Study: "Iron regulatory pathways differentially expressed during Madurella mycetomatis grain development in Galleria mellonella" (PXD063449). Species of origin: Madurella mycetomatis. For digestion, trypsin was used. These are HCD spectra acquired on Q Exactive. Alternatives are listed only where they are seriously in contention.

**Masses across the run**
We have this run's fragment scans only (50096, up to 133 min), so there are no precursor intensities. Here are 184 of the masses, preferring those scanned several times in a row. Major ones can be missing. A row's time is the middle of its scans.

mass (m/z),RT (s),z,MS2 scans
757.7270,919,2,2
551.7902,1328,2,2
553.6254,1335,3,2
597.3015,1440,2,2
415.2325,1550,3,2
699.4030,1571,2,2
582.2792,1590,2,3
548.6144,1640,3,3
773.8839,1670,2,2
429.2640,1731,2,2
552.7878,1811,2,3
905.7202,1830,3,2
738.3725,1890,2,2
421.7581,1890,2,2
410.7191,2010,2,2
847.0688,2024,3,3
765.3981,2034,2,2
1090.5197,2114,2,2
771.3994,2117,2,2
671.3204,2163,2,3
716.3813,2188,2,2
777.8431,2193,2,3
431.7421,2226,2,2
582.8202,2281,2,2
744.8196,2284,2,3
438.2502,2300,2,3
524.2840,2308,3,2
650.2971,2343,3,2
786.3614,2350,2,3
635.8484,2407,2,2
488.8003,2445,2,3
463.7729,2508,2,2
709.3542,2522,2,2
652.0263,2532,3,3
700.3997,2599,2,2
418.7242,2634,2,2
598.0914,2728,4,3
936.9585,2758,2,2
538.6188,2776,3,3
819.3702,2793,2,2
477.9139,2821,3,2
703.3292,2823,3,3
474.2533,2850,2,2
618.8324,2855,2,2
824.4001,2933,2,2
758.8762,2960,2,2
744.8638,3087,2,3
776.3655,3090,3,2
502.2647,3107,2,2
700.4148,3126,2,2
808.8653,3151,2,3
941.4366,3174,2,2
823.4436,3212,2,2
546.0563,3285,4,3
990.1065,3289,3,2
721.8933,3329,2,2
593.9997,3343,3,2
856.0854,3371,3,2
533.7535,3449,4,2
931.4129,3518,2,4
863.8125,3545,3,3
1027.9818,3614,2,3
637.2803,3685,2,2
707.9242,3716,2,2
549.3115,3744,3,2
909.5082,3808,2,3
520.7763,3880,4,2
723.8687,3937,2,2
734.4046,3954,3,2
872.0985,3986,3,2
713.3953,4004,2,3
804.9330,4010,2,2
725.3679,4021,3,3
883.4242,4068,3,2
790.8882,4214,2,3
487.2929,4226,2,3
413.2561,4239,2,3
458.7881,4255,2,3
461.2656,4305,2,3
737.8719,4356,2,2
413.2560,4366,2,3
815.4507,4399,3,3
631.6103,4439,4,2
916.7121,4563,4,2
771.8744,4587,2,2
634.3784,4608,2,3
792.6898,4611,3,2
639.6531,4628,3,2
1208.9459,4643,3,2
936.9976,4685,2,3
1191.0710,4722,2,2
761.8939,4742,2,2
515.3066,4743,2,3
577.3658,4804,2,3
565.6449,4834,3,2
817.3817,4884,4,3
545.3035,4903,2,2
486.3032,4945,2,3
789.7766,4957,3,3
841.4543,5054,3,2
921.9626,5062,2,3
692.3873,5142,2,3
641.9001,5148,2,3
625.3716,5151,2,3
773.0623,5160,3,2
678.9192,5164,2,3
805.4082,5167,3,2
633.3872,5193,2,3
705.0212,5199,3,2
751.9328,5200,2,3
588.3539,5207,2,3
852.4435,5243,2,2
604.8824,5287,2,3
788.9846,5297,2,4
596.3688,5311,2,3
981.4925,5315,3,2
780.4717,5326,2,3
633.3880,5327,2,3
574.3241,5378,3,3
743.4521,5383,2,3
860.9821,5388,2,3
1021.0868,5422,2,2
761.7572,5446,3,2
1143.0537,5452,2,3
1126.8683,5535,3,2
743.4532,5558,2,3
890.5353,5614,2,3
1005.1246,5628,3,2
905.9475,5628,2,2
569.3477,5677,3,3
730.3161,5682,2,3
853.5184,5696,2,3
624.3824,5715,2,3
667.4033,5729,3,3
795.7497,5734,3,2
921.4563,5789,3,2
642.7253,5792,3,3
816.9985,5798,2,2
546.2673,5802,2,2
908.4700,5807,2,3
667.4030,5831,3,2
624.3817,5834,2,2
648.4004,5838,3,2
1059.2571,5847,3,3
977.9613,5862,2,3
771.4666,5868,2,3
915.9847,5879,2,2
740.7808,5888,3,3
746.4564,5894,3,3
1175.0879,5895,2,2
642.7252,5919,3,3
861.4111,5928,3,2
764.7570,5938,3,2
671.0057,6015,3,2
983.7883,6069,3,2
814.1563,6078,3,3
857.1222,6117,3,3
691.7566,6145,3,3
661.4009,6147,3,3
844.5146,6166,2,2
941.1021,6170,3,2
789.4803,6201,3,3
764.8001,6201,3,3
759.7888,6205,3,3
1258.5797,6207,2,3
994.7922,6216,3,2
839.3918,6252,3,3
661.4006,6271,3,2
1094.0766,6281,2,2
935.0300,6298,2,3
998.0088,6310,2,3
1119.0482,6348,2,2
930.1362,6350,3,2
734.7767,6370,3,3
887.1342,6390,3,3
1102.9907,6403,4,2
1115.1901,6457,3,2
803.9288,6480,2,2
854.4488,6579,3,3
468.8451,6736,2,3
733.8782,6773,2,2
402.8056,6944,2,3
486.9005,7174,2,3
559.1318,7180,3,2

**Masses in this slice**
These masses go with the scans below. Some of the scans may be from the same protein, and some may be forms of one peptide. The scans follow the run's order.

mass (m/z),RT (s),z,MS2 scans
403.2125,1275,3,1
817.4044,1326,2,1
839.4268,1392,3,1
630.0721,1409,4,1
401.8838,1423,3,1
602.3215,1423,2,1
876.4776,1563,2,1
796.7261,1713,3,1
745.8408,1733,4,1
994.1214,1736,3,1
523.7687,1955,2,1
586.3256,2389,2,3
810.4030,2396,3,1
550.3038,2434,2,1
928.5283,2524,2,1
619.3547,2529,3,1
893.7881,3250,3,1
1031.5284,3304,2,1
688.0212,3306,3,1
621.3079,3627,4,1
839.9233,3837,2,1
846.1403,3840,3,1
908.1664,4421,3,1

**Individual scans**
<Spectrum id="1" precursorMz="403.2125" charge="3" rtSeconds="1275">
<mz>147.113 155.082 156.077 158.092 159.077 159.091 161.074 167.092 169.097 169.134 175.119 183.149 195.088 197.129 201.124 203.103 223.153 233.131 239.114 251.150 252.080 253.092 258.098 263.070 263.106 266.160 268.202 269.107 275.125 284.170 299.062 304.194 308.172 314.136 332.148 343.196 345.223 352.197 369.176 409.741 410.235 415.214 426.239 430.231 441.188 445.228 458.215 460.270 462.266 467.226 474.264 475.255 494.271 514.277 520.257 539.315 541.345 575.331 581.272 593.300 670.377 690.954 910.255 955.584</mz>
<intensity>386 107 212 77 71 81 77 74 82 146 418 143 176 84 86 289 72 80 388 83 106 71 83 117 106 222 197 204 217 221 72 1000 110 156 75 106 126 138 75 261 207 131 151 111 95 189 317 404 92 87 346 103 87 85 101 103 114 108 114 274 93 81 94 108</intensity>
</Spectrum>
Peaks accounted for: y1 +K 147.113; y2 +H 284.170; y3 +M 415.214; y4 +V 514.277; b2 +TH 239.114; b3 +L 352.197; b4 +D 467.226; b5 +N 581.272; y2-H2O 266.160
Top candidate: THLDNIVMHK, probability 0.90
From: Probable aspartate--tRNA ligase, cytoplasmic (MMYC01_206512, A0A175VYV2)

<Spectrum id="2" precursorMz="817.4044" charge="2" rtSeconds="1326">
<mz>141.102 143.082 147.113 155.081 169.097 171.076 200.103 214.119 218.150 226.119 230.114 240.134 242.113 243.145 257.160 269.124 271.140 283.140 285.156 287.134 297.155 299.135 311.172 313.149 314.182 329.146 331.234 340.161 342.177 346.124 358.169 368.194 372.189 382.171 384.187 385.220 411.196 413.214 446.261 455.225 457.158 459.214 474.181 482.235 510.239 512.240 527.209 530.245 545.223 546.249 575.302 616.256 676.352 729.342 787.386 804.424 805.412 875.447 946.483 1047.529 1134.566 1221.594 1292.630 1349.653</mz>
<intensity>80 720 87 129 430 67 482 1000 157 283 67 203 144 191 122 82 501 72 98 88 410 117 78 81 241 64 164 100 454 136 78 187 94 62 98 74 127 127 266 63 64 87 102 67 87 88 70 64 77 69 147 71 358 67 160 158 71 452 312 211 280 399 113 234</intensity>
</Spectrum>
Peaks accounted for: y1 +K 147.113; y2 +A 218.150; y3 +L 331.234; y4 +D 446.261; y5 +E 575.302; y6 +T 676.352; y8 +AQ 875.447; y9 +A 946.483; y10 +T 1047.529; y11 +S 1134.566; y12 +S 1221.594; y13 +A 1292.630; y14 +G 1349.653; b2 +AA 143.082; b3 +A 214.119; b4 +A 285.156; b5 +G 342.177; b6 +A 413.214; y7-NH3 787.386; b7-H2O 482.235; a4 257.160; a5 314.182; a6 385.220; int AQ 200.103; int QT 230.114; int AAQ 271.140; int AGAS 287.134; int TED 346.124; int TAAQ 372.189; int QTED 474.181
Top candidate: AAAAGASSTAAQTEDLAK, probability 0.99
From: Probable aspartate--tRNA ligase, cytoplasmic (MMYC01_206512, A0A175VYV2)

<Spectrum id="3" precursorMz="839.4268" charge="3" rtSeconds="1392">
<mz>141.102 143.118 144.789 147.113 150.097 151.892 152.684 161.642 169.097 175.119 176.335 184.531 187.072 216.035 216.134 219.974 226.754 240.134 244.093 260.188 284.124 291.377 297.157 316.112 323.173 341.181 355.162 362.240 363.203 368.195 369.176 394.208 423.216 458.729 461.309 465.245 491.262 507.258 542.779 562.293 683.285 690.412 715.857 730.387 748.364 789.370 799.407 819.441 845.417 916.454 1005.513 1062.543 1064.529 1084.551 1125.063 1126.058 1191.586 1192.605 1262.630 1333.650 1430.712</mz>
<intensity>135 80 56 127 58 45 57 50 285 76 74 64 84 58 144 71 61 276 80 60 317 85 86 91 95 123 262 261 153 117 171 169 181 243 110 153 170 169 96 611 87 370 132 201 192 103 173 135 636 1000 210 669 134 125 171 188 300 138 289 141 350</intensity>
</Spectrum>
Peaks accounted for: y1 +K 147.113; y3 +SK 362.240; y4 +V 461.309; y7 +GAT 690.412; y8 +E 819.441; y10 +GE 1005.513; y11 +G 1062.543; y12 +E 1191.586; y13 +A 1262.630; y14 +A 1333.650; y15 +P 1430.712; y15^2+ 715.857; y24^2+ 1125.063; a2 143.118; int APA 240.134; int EGG 244.093; int PAD 284.124; int PAQ 297.157; int GEE 316.112; int APAD 355.162; int PPPA 363.203; int PAQA 368.195; int PAAE 369.176; int PPAQ 394.208; int PPAQA 465.245; int PPPAQ 491.262
Top candidate: AVPPPAQAPADAPAAEGGEEGATVSKK, probability 0.90
From: Probable aspartate--tRNA ligase, cytoplasmic (MMYC01_206512, A0A175VYV2)

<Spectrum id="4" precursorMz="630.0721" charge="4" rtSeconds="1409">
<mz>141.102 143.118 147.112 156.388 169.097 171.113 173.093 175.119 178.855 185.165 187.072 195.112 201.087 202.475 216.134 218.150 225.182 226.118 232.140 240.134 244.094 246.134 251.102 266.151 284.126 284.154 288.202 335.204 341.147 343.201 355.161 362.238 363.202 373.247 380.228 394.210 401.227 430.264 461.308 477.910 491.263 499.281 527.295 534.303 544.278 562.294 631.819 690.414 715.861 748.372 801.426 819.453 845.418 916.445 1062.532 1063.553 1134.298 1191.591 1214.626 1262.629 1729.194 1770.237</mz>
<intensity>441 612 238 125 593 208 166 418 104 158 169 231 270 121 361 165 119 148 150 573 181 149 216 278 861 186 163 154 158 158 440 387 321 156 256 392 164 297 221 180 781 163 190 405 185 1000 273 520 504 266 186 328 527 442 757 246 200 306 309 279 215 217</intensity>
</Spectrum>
Peaks accounted for: y1 +K 147.112; y3 +SK 362.238; y4 +V 461.308; y7 +GAT 690.414; y8 +E 819.453; y11 +GGE 1062.532; y12 +E 1191.591; y13 +A 1262.629; y13^2+ 631.819; y15^2+ +PA 715.861; b2 +AV 171.113; y8-H2O^2+ 401.227; y26-NH3^2+ 1214.626; a2 143.118; int APA 240.134; int EGG 244.094; int PPA 266.151; int PAD 284.126; int APAD 355.161; int PPPA 363.202; int PPAQ 394.210; int PPPAQ 491.263
Top candidate: AVPPPAQAPADAPAAEGGEEGATVSKK at M+1, probability 0.90
From: Probable aspartate--tRNA ligase, cytoplasmic (MMYC01_206512, A0A175VYV2)

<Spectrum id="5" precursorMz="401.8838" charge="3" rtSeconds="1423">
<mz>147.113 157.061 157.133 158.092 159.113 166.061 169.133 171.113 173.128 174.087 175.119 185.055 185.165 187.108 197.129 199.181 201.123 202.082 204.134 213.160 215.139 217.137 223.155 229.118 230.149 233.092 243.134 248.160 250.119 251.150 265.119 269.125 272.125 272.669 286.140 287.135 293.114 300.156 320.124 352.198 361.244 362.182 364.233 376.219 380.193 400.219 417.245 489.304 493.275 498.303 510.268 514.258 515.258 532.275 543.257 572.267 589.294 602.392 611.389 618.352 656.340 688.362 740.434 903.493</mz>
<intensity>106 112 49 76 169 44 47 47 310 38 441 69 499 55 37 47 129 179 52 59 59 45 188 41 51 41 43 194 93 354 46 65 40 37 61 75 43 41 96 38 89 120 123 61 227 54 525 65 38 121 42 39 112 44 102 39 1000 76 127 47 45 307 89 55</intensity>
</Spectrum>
Peaks accounted for: y1 +K 147.113; y2 +T 248.160; y3 +I 361.244; y4 +H 498.303; y5 +L 611.389; y6 +E 740.434; y7 +Y 903.493; b2 +VS 187.108; y2-H2O 230.149; a2 159.113
Top candidate: VSNYELHITK, probability 0.90
From: Probable aspartate--tRNA ligase, cytoplasmic (MMYC01_206512, A0A175VYV2)

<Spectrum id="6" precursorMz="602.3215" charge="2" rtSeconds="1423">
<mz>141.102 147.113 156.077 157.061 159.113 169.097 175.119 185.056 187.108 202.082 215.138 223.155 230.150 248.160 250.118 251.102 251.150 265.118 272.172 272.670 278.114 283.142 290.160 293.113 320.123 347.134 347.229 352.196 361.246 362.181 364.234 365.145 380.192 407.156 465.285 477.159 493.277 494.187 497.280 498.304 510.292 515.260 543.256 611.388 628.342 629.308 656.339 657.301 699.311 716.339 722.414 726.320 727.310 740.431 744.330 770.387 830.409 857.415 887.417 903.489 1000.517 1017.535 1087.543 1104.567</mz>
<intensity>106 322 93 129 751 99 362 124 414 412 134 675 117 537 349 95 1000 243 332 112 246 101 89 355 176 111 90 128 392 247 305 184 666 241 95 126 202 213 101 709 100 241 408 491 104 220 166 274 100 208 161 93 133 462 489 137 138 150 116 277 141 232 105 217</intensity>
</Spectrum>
The same neutral mass as scan 5, in a different charge state and at about the same time. The peaks in common include that scan's b2, y1, y2, y3, y4, y5, y6 and y7.
Peaks accounted for: y1 +K 147.113; y2 +T 248.160; y3 +I 361.246; y4 +H 498.304; y5 +L 611.388; y6 +E 740.431; y7 +Y 903.489; y8 +N 1017.535; y9 +S 1104.567; b2 +VS 187.108; y2-H2O 230.150; y6-H2O 722.414; y8-NH3 1000.517; y9-NH3 1087.543; b2-H2O 169.097; b3-H2O 283.142; a2 159.113; int SNY-H2O 347.134; int HIT 352.196; int ELH-H2O 362.181; int LHI 364.234; int SNY 365.145; int ELH 380.192; int NYE 407.156; int LHIT 465.285; int ELHI 493.277; int SNYE 494.187; int YELH 543.256
Top candidate: VSNYELHITK, probability 0.99
From: Probable aspartate--tRNA ligase, cytoplasmic (MMYC01_206512, A0A175VYV2)

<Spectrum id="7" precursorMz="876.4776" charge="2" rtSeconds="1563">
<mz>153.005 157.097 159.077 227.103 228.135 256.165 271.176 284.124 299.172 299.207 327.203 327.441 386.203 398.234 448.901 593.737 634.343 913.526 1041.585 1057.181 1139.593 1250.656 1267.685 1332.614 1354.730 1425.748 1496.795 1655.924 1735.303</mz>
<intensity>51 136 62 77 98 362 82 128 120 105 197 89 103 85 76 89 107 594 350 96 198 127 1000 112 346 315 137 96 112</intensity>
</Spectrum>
Peaks accounted for: y8 913.526; y10 +GA 1041.585; y12 +PE 1267.685; y12^2+ 634.343; y13 +S 1354.730; y14 +A 1425.748; y15 +A 1496.795; b2 +GV 157.097; b3 +V 256.165; b4 +A 327.203; b5 +A 398.234; y12-NH3 1250.656; a4 299.207; int AS 159.077; int PE 227.103; int PEG 284.124
Top candidate: GVVAASPEGAPVSRPMVK, probability 0.90
From: Probable aspartate--tRNA ligase, cytoplasmic (MMYC01_206512, A0A175VYV2)

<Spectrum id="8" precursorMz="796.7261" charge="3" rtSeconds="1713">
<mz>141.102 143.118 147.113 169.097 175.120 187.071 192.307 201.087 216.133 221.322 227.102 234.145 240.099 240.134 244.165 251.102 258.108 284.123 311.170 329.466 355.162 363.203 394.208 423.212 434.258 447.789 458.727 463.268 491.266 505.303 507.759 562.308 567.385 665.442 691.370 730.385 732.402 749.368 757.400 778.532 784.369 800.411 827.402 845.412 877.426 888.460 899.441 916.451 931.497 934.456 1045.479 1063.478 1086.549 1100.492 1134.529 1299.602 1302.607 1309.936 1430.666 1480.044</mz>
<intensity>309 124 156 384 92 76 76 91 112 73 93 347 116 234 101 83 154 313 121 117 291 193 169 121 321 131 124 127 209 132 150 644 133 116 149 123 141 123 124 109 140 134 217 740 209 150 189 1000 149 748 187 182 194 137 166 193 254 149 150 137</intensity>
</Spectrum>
Relative to scan 3, this peptide measures about 128.10 Da lighter. Shared peaks include scan 3's y1. Moved by the same mass: scan 3's y3 to 234.145 (y2 here), y7 to 562.308 (y6 here), y10 to 877.426 (y9 here), y11 to 934.456 (y10 here), y12 to 1063.478 (y11 here).
Peaks accounted for: y1 +K 147.113; y2 +S 234.145; y4 +TV 434.258; y5 +A 505.303; y6 +G 562.308; y7 +E 691.370; y9 +GE 877.426; y10 +G 934.456; y11 +E 1063.478; y12 +A 1134.529; y14 +PA 1302.607; b8 732.402; b12 1086.549; y2-H2O 216.133; y10-H2O 916.451; y10-H2O^2+ 458.727; y11-H2O 1045.479; a2 143.118; int PA-CO 141.102; int PA 169.097; int AD 187.071; int AE 201.087; int APA 240.134; int ADA 258.108; int PAD 284.123; int APAA 311.170; int APAD 355.162; int PPPA 363.203; int PPAQ 394.208
Top candidate: AVPPPAQAPADAPAAEGGEEGATVSK, probability 0.90
From: Probable aspartate--tRNA ligase, cytoplasmic (MMYC01_206512, A0A175VYV2)

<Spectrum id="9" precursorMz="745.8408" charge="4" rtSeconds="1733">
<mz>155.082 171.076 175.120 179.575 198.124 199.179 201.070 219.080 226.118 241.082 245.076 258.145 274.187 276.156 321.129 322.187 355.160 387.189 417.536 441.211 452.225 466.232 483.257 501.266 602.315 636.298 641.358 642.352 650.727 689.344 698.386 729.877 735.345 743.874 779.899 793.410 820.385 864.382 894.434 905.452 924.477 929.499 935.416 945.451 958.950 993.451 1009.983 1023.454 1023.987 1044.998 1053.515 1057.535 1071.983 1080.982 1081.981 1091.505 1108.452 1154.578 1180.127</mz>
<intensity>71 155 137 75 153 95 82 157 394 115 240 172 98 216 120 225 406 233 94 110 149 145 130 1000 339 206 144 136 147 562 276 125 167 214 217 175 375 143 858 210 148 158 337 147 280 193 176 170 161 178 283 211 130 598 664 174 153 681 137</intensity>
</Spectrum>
Peaks accounted for: y2 +EK 276.156; y4 +PQ 501.266; y5 +T 602.315; y6 +S 689.344; y7 +M 820.385; y8 +D 935.416; b5 641.358; b6 +G 698.386; b8 +PE 924.477; b9 +E 1053.515; b12^2+ +YRN 743.874; b13^2+ +V 793.410; b15^2+ +SD 894.434; b16^2+ +E 958.950; b17^2+ +E 1023.454; b18^2+ +D 1080.982; y2-H2O 258.145; y3-NH3 387.189; y4-H2O 483.257; b12-NH3^2+ 735.345; b18-H2O^2+ 1071.983; a2 199.179; int GP 155.082; int PQ-CO 198.124; int MS-H2O 201.070; int MS 219.080; int PQ 226.118; int DE 245.076; int PQE 355.160
Top candidate: LLREEGPEEYRNVSDEEDMSTPQEK, probability 0.99
From: Probable aspartate--tRNA ligase, cytoplasmic (MMYC01_206512, A0A175VYV2)

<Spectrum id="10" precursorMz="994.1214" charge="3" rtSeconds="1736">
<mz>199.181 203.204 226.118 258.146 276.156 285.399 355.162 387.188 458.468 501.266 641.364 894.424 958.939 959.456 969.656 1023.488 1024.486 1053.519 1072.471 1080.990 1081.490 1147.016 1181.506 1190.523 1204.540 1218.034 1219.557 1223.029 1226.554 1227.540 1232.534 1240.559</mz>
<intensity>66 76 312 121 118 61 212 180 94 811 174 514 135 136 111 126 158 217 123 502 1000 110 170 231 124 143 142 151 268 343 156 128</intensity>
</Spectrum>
Same neutral mass as scan 9, in a different charge state and at about the same time. Shared peaks include that scan's b5, b9, b15^2+, b16^2+, b18^2+, y2 and y4.
Peaks accounted for: y2 +EK 276.156; y4 +PQ 501.266; b5 641.364; b9 1053.519; b15^2+ 894.424; b16^2+ +E 958.939; b17^2+ +E 1023.488; b18^2+ +D 1080.990; b21^2+ +MST 1240.559; y2-H2O 258.146; y3-NH3 387.188; b18-NH3^2+ 1072.471; b20-NH3^2+ 1181.506; a2 199.181; int PQ 226.118; int PQE 355.162; b18^2+ M+1 1081.490
Top candidate: LLREEGPEEYRNVSDEEDMSTPQEK, probability 0.90
From: Probable aspartate--tRNA ligase, cytoplasmic (MMYC01_206512, A0A175VYV2)

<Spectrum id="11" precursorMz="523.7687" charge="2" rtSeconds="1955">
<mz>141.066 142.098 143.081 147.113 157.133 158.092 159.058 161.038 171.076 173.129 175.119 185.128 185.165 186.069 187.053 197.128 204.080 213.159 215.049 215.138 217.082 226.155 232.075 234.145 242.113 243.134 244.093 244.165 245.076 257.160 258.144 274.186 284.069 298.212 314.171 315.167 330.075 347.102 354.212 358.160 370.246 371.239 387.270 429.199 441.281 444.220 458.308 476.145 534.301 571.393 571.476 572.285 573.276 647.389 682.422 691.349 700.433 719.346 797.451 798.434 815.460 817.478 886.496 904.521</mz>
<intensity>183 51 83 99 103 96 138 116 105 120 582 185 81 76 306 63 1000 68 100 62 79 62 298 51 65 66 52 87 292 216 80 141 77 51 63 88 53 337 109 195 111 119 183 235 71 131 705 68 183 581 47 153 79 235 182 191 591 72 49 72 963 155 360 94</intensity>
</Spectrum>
Peaks accounted for: y1 +R 175.119; y2 +V 274.186; y3 +L 387.270; y4 +A 458.308; y5 +I 571.393; y6 +E 700.433; y7 +D 815.460; y8 +A 886.496; b2 +C[Carbamidomethyl]A 232.075; b3 +D 347.102; b4 +E 476.145; y1-NH3 158.092; y2-NH3 257.160; y3-NH3 370.246; y4-NH3 441.281; y6-H2O 682.422; y7-H2O 797.451; y7-NH3 798.434; a2 204.080; int IA-CO 157.133; int IA 185.128; int LV-CO 185.165; int LV 213.159; int EI-CO 215.138; int DE-CO 217.082; int EI 243.134; int DE 245.076; int IAL 298.212; int EIA 314.171; int DEI 358.160; int ADEI 429.199
Top candidate: C[Carbamidomethyl]ADEIALVR, probability 0.99
From: Probable aspartate--tRNA ligase, cytoplasmic (MMYC01_206512, A0A175VYV2)

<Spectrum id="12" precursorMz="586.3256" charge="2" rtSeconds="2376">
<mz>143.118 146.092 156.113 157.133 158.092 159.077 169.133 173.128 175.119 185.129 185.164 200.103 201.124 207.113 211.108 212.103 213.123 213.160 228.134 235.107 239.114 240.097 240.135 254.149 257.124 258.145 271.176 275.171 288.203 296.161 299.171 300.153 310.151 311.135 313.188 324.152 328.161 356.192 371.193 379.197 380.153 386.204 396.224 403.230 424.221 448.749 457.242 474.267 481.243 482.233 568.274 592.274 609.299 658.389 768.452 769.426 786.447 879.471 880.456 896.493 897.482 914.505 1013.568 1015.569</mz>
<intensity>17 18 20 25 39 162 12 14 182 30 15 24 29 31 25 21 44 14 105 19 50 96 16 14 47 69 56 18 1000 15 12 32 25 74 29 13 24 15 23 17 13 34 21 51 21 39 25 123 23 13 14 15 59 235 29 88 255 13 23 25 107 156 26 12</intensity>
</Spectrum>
Peaks accounted for: y1 +R 175.119; y2 +I 288.203; y3 +D 403.230; y4 +A 474.267; y6 +AI 658.389; y7 +Q 786.447; y8 +Q 914.505; y9 +V 1013.568; b2 +SA 159.077; b3 +V 258.145; b4 +Q 386.204; b8 769.426; y1-NH3 158.092; y2-NH3 271.176; y4-NH3 457.242; y8-H2O 896.493; y8-NH3 897.482; y8-H2O^2+ 448.749; b3-H2O 240.135; b6-NH3 568.274; int AI-CO 157.133; int AI 185.129; int QA 200.103; int VQ 228.134; int QQ 257.124; int AVQ 299.171; int IAD 300.153; int QAI 313.188; int QQA 328.161; int VQQ 356.192; int AIAD 371.193
Top candidate: SAVQQAIADIR, probability 0.99
From: Probable aspartate--tRNA ligase, cytoplasmic (MMYC01_206512, A0A175VYV2)

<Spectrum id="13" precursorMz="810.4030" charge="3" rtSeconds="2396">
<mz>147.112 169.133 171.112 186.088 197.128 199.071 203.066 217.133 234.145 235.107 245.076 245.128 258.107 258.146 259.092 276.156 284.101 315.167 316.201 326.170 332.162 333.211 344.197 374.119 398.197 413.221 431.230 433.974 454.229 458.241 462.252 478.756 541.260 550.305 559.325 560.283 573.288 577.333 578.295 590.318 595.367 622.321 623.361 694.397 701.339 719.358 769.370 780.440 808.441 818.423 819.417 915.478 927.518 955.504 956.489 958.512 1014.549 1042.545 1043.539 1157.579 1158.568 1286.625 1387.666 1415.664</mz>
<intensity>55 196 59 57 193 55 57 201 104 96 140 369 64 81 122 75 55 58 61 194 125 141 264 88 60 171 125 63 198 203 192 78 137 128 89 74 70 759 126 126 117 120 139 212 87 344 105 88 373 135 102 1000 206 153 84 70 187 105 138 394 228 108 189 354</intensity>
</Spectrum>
Peaks accounted for: y1 +K 147.112; y2 +E 276.156; y4 +SV 462.252; y5 +Q 590.318; y6 +E 719.358; y7 +V 818.423; y8 +P 915.478; y8^2+ 458.241; y9 +V 1014.549; y12 +DEE 1387.666; b4 413.221; b6 +PI 623.361; b7 +A 694.397; b8 +N 808.441; b9 +F 955.504; b10 +S 1042.545; b11 +D 1157.579; b12 +E 1286.625; b13 +E 1415.664; y2-H2O 258.146; y5-NH3 573.288; y6-H2O 701.339; a6 595.367; a9 927.518; int VP-CO 169.133; int AN 186.088; int VP 197.128; int SD 203.066; int FS 235.107; int DE 245.076; int EQ 258.107; int EE 259.092; int QSV 315.167; int EVP 326.170; int DEE 374.119; int PVEQ 454.229; int PVEQS 541.260
Top candidate: AANRPIANFSDEEVPVEQSVEK, probability 0.99
From: Probable aspartate--tRNA ligase, cytoplasmic (MMYC01_206512, A0A175VYV2)

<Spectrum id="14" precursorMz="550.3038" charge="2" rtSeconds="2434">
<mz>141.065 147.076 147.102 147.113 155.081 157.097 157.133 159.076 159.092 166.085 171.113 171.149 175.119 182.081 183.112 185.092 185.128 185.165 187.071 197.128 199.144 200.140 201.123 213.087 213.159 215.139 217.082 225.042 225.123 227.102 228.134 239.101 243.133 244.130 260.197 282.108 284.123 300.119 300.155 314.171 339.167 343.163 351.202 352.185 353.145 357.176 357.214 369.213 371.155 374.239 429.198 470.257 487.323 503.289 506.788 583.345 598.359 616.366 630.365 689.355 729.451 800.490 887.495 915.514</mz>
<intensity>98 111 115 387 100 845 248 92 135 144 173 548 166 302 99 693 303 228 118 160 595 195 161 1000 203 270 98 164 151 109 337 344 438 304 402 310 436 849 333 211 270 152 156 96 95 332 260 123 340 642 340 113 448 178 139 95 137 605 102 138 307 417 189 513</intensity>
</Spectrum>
Peaks accounted for: y1 +K 147.113; y2 +L 260.197; y3 +N 374.239; y4 +I 487.323; y5 +E 616.366; y6 +I 729.451; y7 +A 800.490; y8 +D 915.514; y9^2+ +P 506.788; b2 +SP 185.092; b3 +D 300.119; b4 +A 371.155; y3-NH3 357.214; y5-H2O 598.359; b3-H2O 282.108; b4-H2O 353.145; a2 157.097; a4 343.163; int AI-CO 157.133; int DA-CO 159.076; int AI 185.128; int DA 187.071; int IN-CO 200.140; int PD 213.087; int IE-CO 215.139; int IE-H2O 225.123; int IN 228.134; int IE 243.133; int PDA 284.123; int DAI 300.155; int AIE 314.171; int EIN-H2O 339.167; int EIN 357.176; int DAIE 429.198; int IEIN 470.257
Top candidate: SPDAIEINLK, probability 0.99
From: Probable aspartate--tRNA ligase, cytoplasmic (MMYC01_206512, A0A175VYV2)

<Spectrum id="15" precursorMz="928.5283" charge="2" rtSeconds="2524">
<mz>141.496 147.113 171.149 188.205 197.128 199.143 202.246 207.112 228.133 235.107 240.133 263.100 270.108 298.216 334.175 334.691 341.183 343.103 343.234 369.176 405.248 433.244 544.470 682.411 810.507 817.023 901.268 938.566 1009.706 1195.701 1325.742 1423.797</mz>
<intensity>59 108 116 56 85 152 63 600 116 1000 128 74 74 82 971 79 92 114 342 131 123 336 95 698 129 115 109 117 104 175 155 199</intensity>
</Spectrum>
Peaks accounted for: y1 +K 147.113; y3 +PV 343.234; y6 +PLE 682.411; y7 +K 810.507; y8 +Q 938.566; y11 +GTV 1195.701; b2 +SF 235.107; b3 +V 334.175; b4 +V 433.244; a2 207.112; a4 405.248; int VV-CO 171.149; int PV 197.128; int VV 199.143; int VQ 228.133
Top candidate: SFVVVEGTVQKPLEPVK, probability 0.99
From: Probable aspartate--tRNA ligase, cytoplasmic (MMYC01_206512, A0A175VYV2)

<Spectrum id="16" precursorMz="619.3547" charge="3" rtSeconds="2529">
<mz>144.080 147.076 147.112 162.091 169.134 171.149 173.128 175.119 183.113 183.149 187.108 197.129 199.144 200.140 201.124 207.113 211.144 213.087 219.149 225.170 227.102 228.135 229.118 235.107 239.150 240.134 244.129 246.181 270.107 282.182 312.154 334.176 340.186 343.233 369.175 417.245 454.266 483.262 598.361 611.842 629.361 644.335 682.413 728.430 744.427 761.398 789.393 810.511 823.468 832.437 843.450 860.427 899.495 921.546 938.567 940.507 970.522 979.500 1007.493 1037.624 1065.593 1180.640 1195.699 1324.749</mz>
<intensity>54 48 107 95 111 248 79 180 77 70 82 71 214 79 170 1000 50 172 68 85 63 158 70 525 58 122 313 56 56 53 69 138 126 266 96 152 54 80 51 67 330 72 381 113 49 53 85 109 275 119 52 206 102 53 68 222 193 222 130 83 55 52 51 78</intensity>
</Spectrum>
The same neutral mass as scan 15, in a different charge state and at about the same time. Recurring here: scan 15's b2, b3, y1, y3, y6, y7, y8 and y11.
Peaks accounted for: y1 +K 147.112; y2 +V 246.181; y3 +P 343.233; y6 +PLE 682.413; y7 +K 810.511; y8 +Q 938.567; y9 +V 1037.624; y11 +GT 1195.699; y11^2+ 598.361; y12 +E 1324.749; b2 +SF 235.107; b3 +V 334.176; y4-H2O 454.266; y8-NH3 921.546; a2 207.113; int PLE 340.186
Top candidate: SFVVVEGTVQKPLEPVK, probability 0.99
From: Probable aspartate--tRNA ligase, cytoplasmic (MMYC01_206512, A0A175VYV2)

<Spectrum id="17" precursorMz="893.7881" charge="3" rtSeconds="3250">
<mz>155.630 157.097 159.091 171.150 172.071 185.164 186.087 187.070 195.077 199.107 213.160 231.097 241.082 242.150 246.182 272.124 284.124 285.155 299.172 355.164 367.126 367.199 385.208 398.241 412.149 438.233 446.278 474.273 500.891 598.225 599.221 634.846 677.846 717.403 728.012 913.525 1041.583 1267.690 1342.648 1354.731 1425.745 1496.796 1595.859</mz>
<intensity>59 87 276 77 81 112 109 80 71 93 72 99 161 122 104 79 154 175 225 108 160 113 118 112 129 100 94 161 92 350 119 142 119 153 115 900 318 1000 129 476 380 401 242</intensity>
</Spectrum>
Compared with scan 7, the neutral mass is about 927.40 Da heavier. Recurring here: scan 7's y8, y10, y12, y13, y14 and y15.
Peaks accounted for: y2 +VK 246.182; y4 +PM 474.273; y6 +SR 717.403; y8 +PV 913.525; y10 +GA 1041.583; y12 +PE 1267.690; y13 +S 1354.731; y14 +A 1425.745; y15 +A 1496.796; y16 +V 1595.859; b2-H2O 241.082; b4-H2O 412.149; b5-H2O 598.225; b5-NH3 599.221; a2 231.097; int GV 157.097; int GN 172.071; int QG 186.087; int EG 187.070; int IQ 242.150; int PEG 284.124; int QGV 285.155; int IQG 299.172; int IQGV 398.241; immonium W 159.091
Top candidate: EEGNWAIQGVVAASPEGAPVSRPMVK, probability 0.90
From: Probable aspartate--tRNA ligase, cytoplasmic (MMYC01_206512, A0A175VYV2)

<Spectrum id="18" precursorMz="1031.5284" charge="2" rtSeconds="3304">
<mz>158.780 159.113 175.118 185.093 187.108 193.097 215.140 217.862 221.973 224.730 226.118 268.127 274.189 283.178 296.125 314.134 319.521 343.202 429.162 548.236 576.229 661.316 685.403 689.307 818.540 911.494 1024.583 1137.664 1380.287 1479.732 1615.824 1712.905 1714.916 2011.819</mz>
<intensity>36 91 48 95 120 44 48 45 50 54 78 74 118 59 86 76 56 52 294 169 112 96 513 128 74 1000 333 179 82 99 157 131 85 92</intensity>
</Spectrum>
Peaks accounted for: y1 +R 175.118; y2 +V 274.189; y6 685.403; y8 +PE 911.494; y9 +L 1024.583; y10 +L 1137.664; y14 1615.824; y15 +P 1712.905; b2 +SV 187.108; a2 159.113; int PS 185.093; int PGK 283.178; int PSE-H2O 296.125; int PSE 314.134; int PSED 429.162; int PSEDF 576.229
Top candidate: SVYPSEDFLLPEPGKEVR, probability 0.99
From: Probable aspartate--tRNA ligase, cytoplasmic (MMYC01_206512, A0A175VYV2)

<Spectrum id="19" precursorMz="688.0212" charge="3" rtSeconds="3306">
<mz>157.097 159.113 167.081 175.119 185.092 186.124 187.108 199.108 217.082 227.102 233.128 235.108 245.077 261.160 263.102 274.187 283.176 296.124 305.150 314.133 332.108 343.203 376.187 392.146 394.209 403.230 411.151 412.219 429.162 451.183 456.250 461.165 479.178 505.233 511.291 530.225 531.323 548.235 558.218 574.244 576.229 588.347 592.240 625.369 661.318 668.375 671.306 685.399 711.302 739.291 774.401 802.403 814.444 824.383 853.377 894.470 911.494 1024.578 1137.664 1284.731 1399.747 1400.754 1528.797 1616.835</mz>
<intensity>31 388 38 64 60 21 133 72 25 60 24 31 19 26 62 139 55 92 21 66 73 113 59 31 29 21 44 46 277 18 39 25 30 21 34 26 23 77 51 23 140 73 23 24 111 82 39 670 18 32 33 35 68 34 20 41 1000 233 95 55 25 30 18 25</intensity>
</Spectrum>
Same neutral mass as scan 18, in a different charge state and at about the same time. The peaks in common include scan 18's b2, y1, y2, y6, y8, y9 and y10.
Peaks accounted for: y1 +R 175.119; y2 +V 274.187; y3 +E 403.230; y4 +K 531.323; y5 +G 588.347; y6 +P 685.399; y6^2+ 343.203; y7 +E 814.444; y8 +P 911.494; y8^2+ 456.250; y9 +L 1024.578; y10 +L 1137.664; y11 +F 1284.731; y12 +D 1399.747; y13 +E 1528.797; b2 +SV 187.108; y6-NH3 668.375; y8-NH3 894.470; a2 159.113; int PS-CO 157.097; int PS-H2O 167.081; int PS 185.092; int GK 186.124; int PE-CO 199.108; int SE 217.082; int PE 227.102; int DF-CO 235.108; int ED 245.077; int FL 261.160; int DF 263.102; int PGK 283.176; int PSE-H2O 296.124; int PSE 314.133; int SED 332.108; int DFL 376.187; int EDF 392.146; int EPGK 412.219; int PSED 429.162; int SEDF 479.178; int EDFL 505.233; int PGKEV 511.291; int PSEDF 576.229; y12 M+1 1400.754
Top candidate: SVYPSEDFLLPEPGKEVR, probability 0.99
From: Probable aspartate--tRNA ligase, cytoplasmic (MMYC01_206512, A0A175VYV2)

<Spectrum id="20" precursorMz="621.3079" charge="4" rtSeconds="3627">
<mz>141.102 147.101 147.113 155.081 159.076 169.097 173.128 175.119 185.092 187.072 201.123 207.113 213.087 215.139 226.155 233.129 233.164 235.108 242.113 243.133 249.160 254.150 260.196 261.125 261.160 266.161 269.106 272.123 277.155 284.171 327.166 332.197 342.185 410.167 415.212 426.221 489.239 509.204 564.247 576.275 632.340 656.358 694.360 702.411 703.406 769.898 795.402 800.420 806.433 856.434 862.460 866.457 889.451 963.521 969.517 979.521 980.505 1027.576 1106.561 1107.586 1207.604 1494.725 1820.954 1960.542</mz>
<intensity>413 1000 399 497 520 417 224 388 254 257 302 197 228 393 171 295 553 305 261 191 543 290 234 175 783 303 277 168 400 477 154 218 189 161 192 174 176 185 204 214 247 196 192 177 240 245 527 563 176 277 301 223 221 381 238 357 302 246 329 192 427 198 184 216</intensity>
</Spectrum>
Relative to scan 1, the neutral mass is about 1274.59 Da heavier. Shared peaks include scan 1's y1, y2 and y3.
Peaks accounted for: y1 +K 147.113; y2 +H 284.171; y3 +M 415.212; y7 856.434; y8 +L 969.517; y13^2+ 769.898; y16^2+ +PAA 889.451; b2 +SA 159.076; y2-H2O 266.161
Top candidate: SAGETTGTPAASMLTHLDNIVMHK, probability 0.90
From: Probable aspartate--tRNA ligase, cytoplasmic (MMYC01_206512, A0A175VYV2)

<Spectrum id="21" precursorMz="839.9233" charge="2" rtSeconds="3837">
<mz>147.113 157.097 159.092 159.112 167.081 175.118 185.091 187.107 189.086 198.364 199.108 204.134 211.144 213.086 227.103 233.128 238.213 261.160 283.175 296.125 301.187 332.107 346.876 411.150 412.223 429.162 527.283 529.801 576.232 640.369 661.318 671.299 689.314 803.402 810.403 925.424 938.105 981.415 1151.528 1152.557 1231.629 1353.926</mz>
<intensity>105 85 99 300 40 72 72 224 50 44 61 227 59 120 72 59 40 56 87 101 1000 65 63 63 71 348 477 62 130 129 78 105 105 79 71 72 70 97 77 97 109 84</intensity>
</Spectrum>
Peaks accounted for: y1 +K 147.113; y2 +G 204.134; y3 +P 301.187; y5 +PE 527.283; y6 +L 640.369; y11 1231.629; b2 +SV 187.107; y3-H2O 283.175; y4-H2O 412.223; a2 159.112; int PS-CO 157.097; int PS-H2O 167.081; int PS 185.091; int PE-CO 199.108; int LP 211.144; int PE 227.103; int FL 261.160; int SED 332.107; int PSED 429.162; int PSEDF 576.232; int PSEDFL 689.314
Top candidate: SVYPSEDFLLPEPGK at M+1, probability 0.99
From: Probable aspartate--tRNA ligase, cytoplasmic (MMYC01_206512, A0A175VYV2)

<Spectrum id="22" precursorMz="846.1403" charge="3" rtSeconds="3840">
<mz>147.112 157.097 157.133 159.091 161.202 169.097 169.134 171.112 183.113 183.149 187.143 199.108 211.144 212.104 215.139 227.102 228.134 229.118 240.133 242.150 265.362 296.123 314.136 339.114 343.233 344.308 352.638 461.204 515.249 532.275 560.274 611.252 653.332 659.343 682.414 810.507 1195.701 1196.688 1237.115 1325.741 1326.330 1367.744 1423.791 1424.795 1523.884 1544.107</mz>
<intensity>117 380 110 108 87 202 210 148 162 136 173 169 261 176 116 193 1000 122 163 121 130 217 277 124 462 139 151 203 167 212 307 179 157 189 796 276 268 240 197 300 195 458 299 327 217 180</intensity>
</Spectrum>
Compared with scan 16, this peptide measures about 680.36 Da heavier. Shared peaks include that scan's y1, y3, y6, y7 and y11.
Peaks accounted for: y1 +K 147.112; y3 +PV 343.233; y6 +PLE 682.414; y7 +K 810.507; y11 1195.701; b2 +VG 157.097; b3 +A 228.134; int GAI 242.150; int PES-H2O 296.123; int PES 314.136; int PESF 461.204; int PESFV 560.274; int PESFVV 659.343
Top candidate: VGAINPESFVVVEGTVQKPLEPVK, probability 0.90
From: Probable aspartate--tRNA ligase, cytoplasmic (MMYC01_206512, A0A175VYV2)

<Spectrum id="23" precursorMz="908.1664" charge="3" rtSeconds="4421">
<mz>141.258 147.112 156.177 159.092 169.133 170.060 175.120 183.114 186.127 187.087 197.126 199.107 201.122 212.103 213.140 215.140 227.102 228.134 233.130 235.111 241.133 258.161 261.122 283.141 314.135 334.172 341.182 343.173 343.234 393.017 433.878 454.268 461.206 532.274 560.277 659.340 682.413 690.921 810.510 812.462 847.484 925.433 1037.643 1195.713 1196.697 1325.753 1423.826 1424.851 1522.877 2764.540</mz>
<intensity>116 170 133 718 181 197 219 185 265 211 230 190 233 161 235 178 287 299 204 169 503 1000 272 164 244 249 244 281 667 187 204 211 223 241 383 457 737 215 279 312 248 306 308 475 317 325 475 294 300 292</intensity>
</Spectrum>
Against scan 22, this peptide measures about 186.08 Da heavier. Shared peaks include scan 22's y1, y3, y6, y7 and y11. Shifted by that mass: that scan's b2 to 343.173 (b3 here).
Peaks accounted for: y1 +K 147.112; y3 +PV 343.234; y6 +PLE 682.413; y7 +K 810.510; y9 +VQ 1037.643; y11 +GT 1195.713; y13 +VE 1423.826; y14 +V 1522.877; b3 +WVG 343.173; y4-H2O 454.268; a2 258.161; int VGA 228.134; int PES 314.135; int PESF 461.206; int PESFVV 659.340; immonium W 159.092
Top candidate: WVGAINPESFVVVEGTVQKPLEPVK, probability 0.90
From: Probable aspartate--tRNA ligase, cytoplasmic (MMYC01_206512, A0A175VYV2)

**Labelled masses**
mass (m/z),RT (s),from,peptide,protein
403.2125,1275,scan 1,THLDNIVMHK,"Probable aspartate--tRNA ligase, cytoplasmic (A0A175VYV2)"
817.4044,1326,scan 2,AAAAGASSTAAQTEDLAK,"Probable aspartate--tRNA ligase, cytoplasmic (A0A175VYV2)"
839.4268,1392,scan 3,AVPPPAQAPADAPAAEGGEEGATVSKK,"Probable aspartate--tRNA ligase, cytoplasmic (A0A175VYV2)"
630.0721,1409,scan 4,AVPPPAQAPADAPAAEGGEEGATVSKK at M+1,"Probable aspartate--tRNA ligase, cytoplasmic (A0A175VYV2)"
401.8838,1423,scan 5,VSNYELHITK,"Probable aspartate--tRNA ligase, cytoplasmic (A0A175VYV2)"
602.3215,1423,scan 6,VSNYELHITK,"Probable aspartate--tRNA ligase, cytoplasmic (A0A175VYV2)"
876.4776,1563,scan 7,GVVAASPEGAPVSRPMVK,"Probable aspartate--tRNA ligase, cytoplasmic (A0A175VYV2)"
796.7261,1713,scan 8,AVPPPAQAPADAPAAEGGEEGATVSK,"Probable aspartate--tRNA ligase, cytoplasmic (A0A175VYV2)"
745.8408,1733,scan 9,LLREEGPEEYRNVSDEEDMSTPQEK,"Probable aspartate--tRNA ligase, cytoplasmic (A0A175VYV2)"
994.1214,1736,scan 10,LLREEGPEEYRNVSDEEDMSTPQEK,"Probable aspartate--tRNA ligase, cytoplasmic (A0A175VYV2)"
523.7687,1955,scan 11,C[Carbamidomethyl]ADEIALVR,"Probable aspartate--tRNA ligase, cytoplasmic (A0A175VYV2)"
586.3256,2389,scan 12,SAVQQAIADIR,"Probable aspartate--tRNA ligase, cytoplasmic (A0A175VYV2)"
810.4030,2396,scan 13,AANRPIANFSDEEVPVEQSVEK,"Probable aspartate--tRNA ligase, cytoplasmic (A0A175VYV2)"
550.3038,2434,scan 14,SPDAIEINLK,"Probable aspartate--tRNA ligase, cytoplasmic (A0A175VYV2)"
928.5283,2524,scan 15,SFVVVEGTVQKPLEPVK,"Probable aspartate--tRNA ligase, cytoplasmic (A0A175VYV2)"
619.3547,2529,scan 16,SFVVVEGTVQKPLEPVK,"Probable aspartate--tRNA ligase, cytoplasmic (A0A175VYV2)"
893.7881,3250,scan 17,EEGNWAIQGVVAASPEGAPVSRPMVK,"Probable aspartate--tRNA ligase, cytoplasmic (A0A175VYV2)"
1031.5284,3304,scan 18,SVYPSEDFLLPEPGKEVR,"Probable aspartate--tRNA ligase, cytoplasmic (A0A175VYV2)"
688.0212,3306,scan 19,SVYPSEDFLLPEPGKEVR,"Probable aspartate--tRNA ligase, cytoplasmic (A0A175VYV2)"
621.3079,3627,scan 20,SAGETTGTPAASMLTHLDNIVMHK,"Probable aspartate--tRNA ligase, cytoplasmic (A0A175VYV2)"
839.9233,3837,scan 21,SVYPSEDFLLPEPGK at M+1,"Probable aspartate--tRNA ligase, cytoplasmic (A0A175VYV2)"
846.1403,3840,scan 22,VGAINPESFVVVEGTVQKPLEPVK,"Probable aspartate--tRNA ligase, cytoplasmic (A0A175VYV2)"
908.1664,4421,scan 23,WVGAINPESFVVVEGTVQKPLEPVK,"Probable aspartate--tRNA ligase, cytoplasmic (A0A175VYV2)"

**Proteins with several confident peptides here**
- Scans 1, 2, 3, 4, 5, 6, 7, 8, 9, 10, 11, 12, 13, 14, 15, 16, 17, 18, 19, 20, 21, 22 and 23: 18 peptides of Probable aspartate--tRNA ligase, cytoplasmic (MMYC01_206512, A0A175VYV2). These scans cover residues 8-34, 57-74, 87-96, 130-180, 184-193, 210-231, 236-259, 261-271, 393-419 and 428-452 of its 582 residues.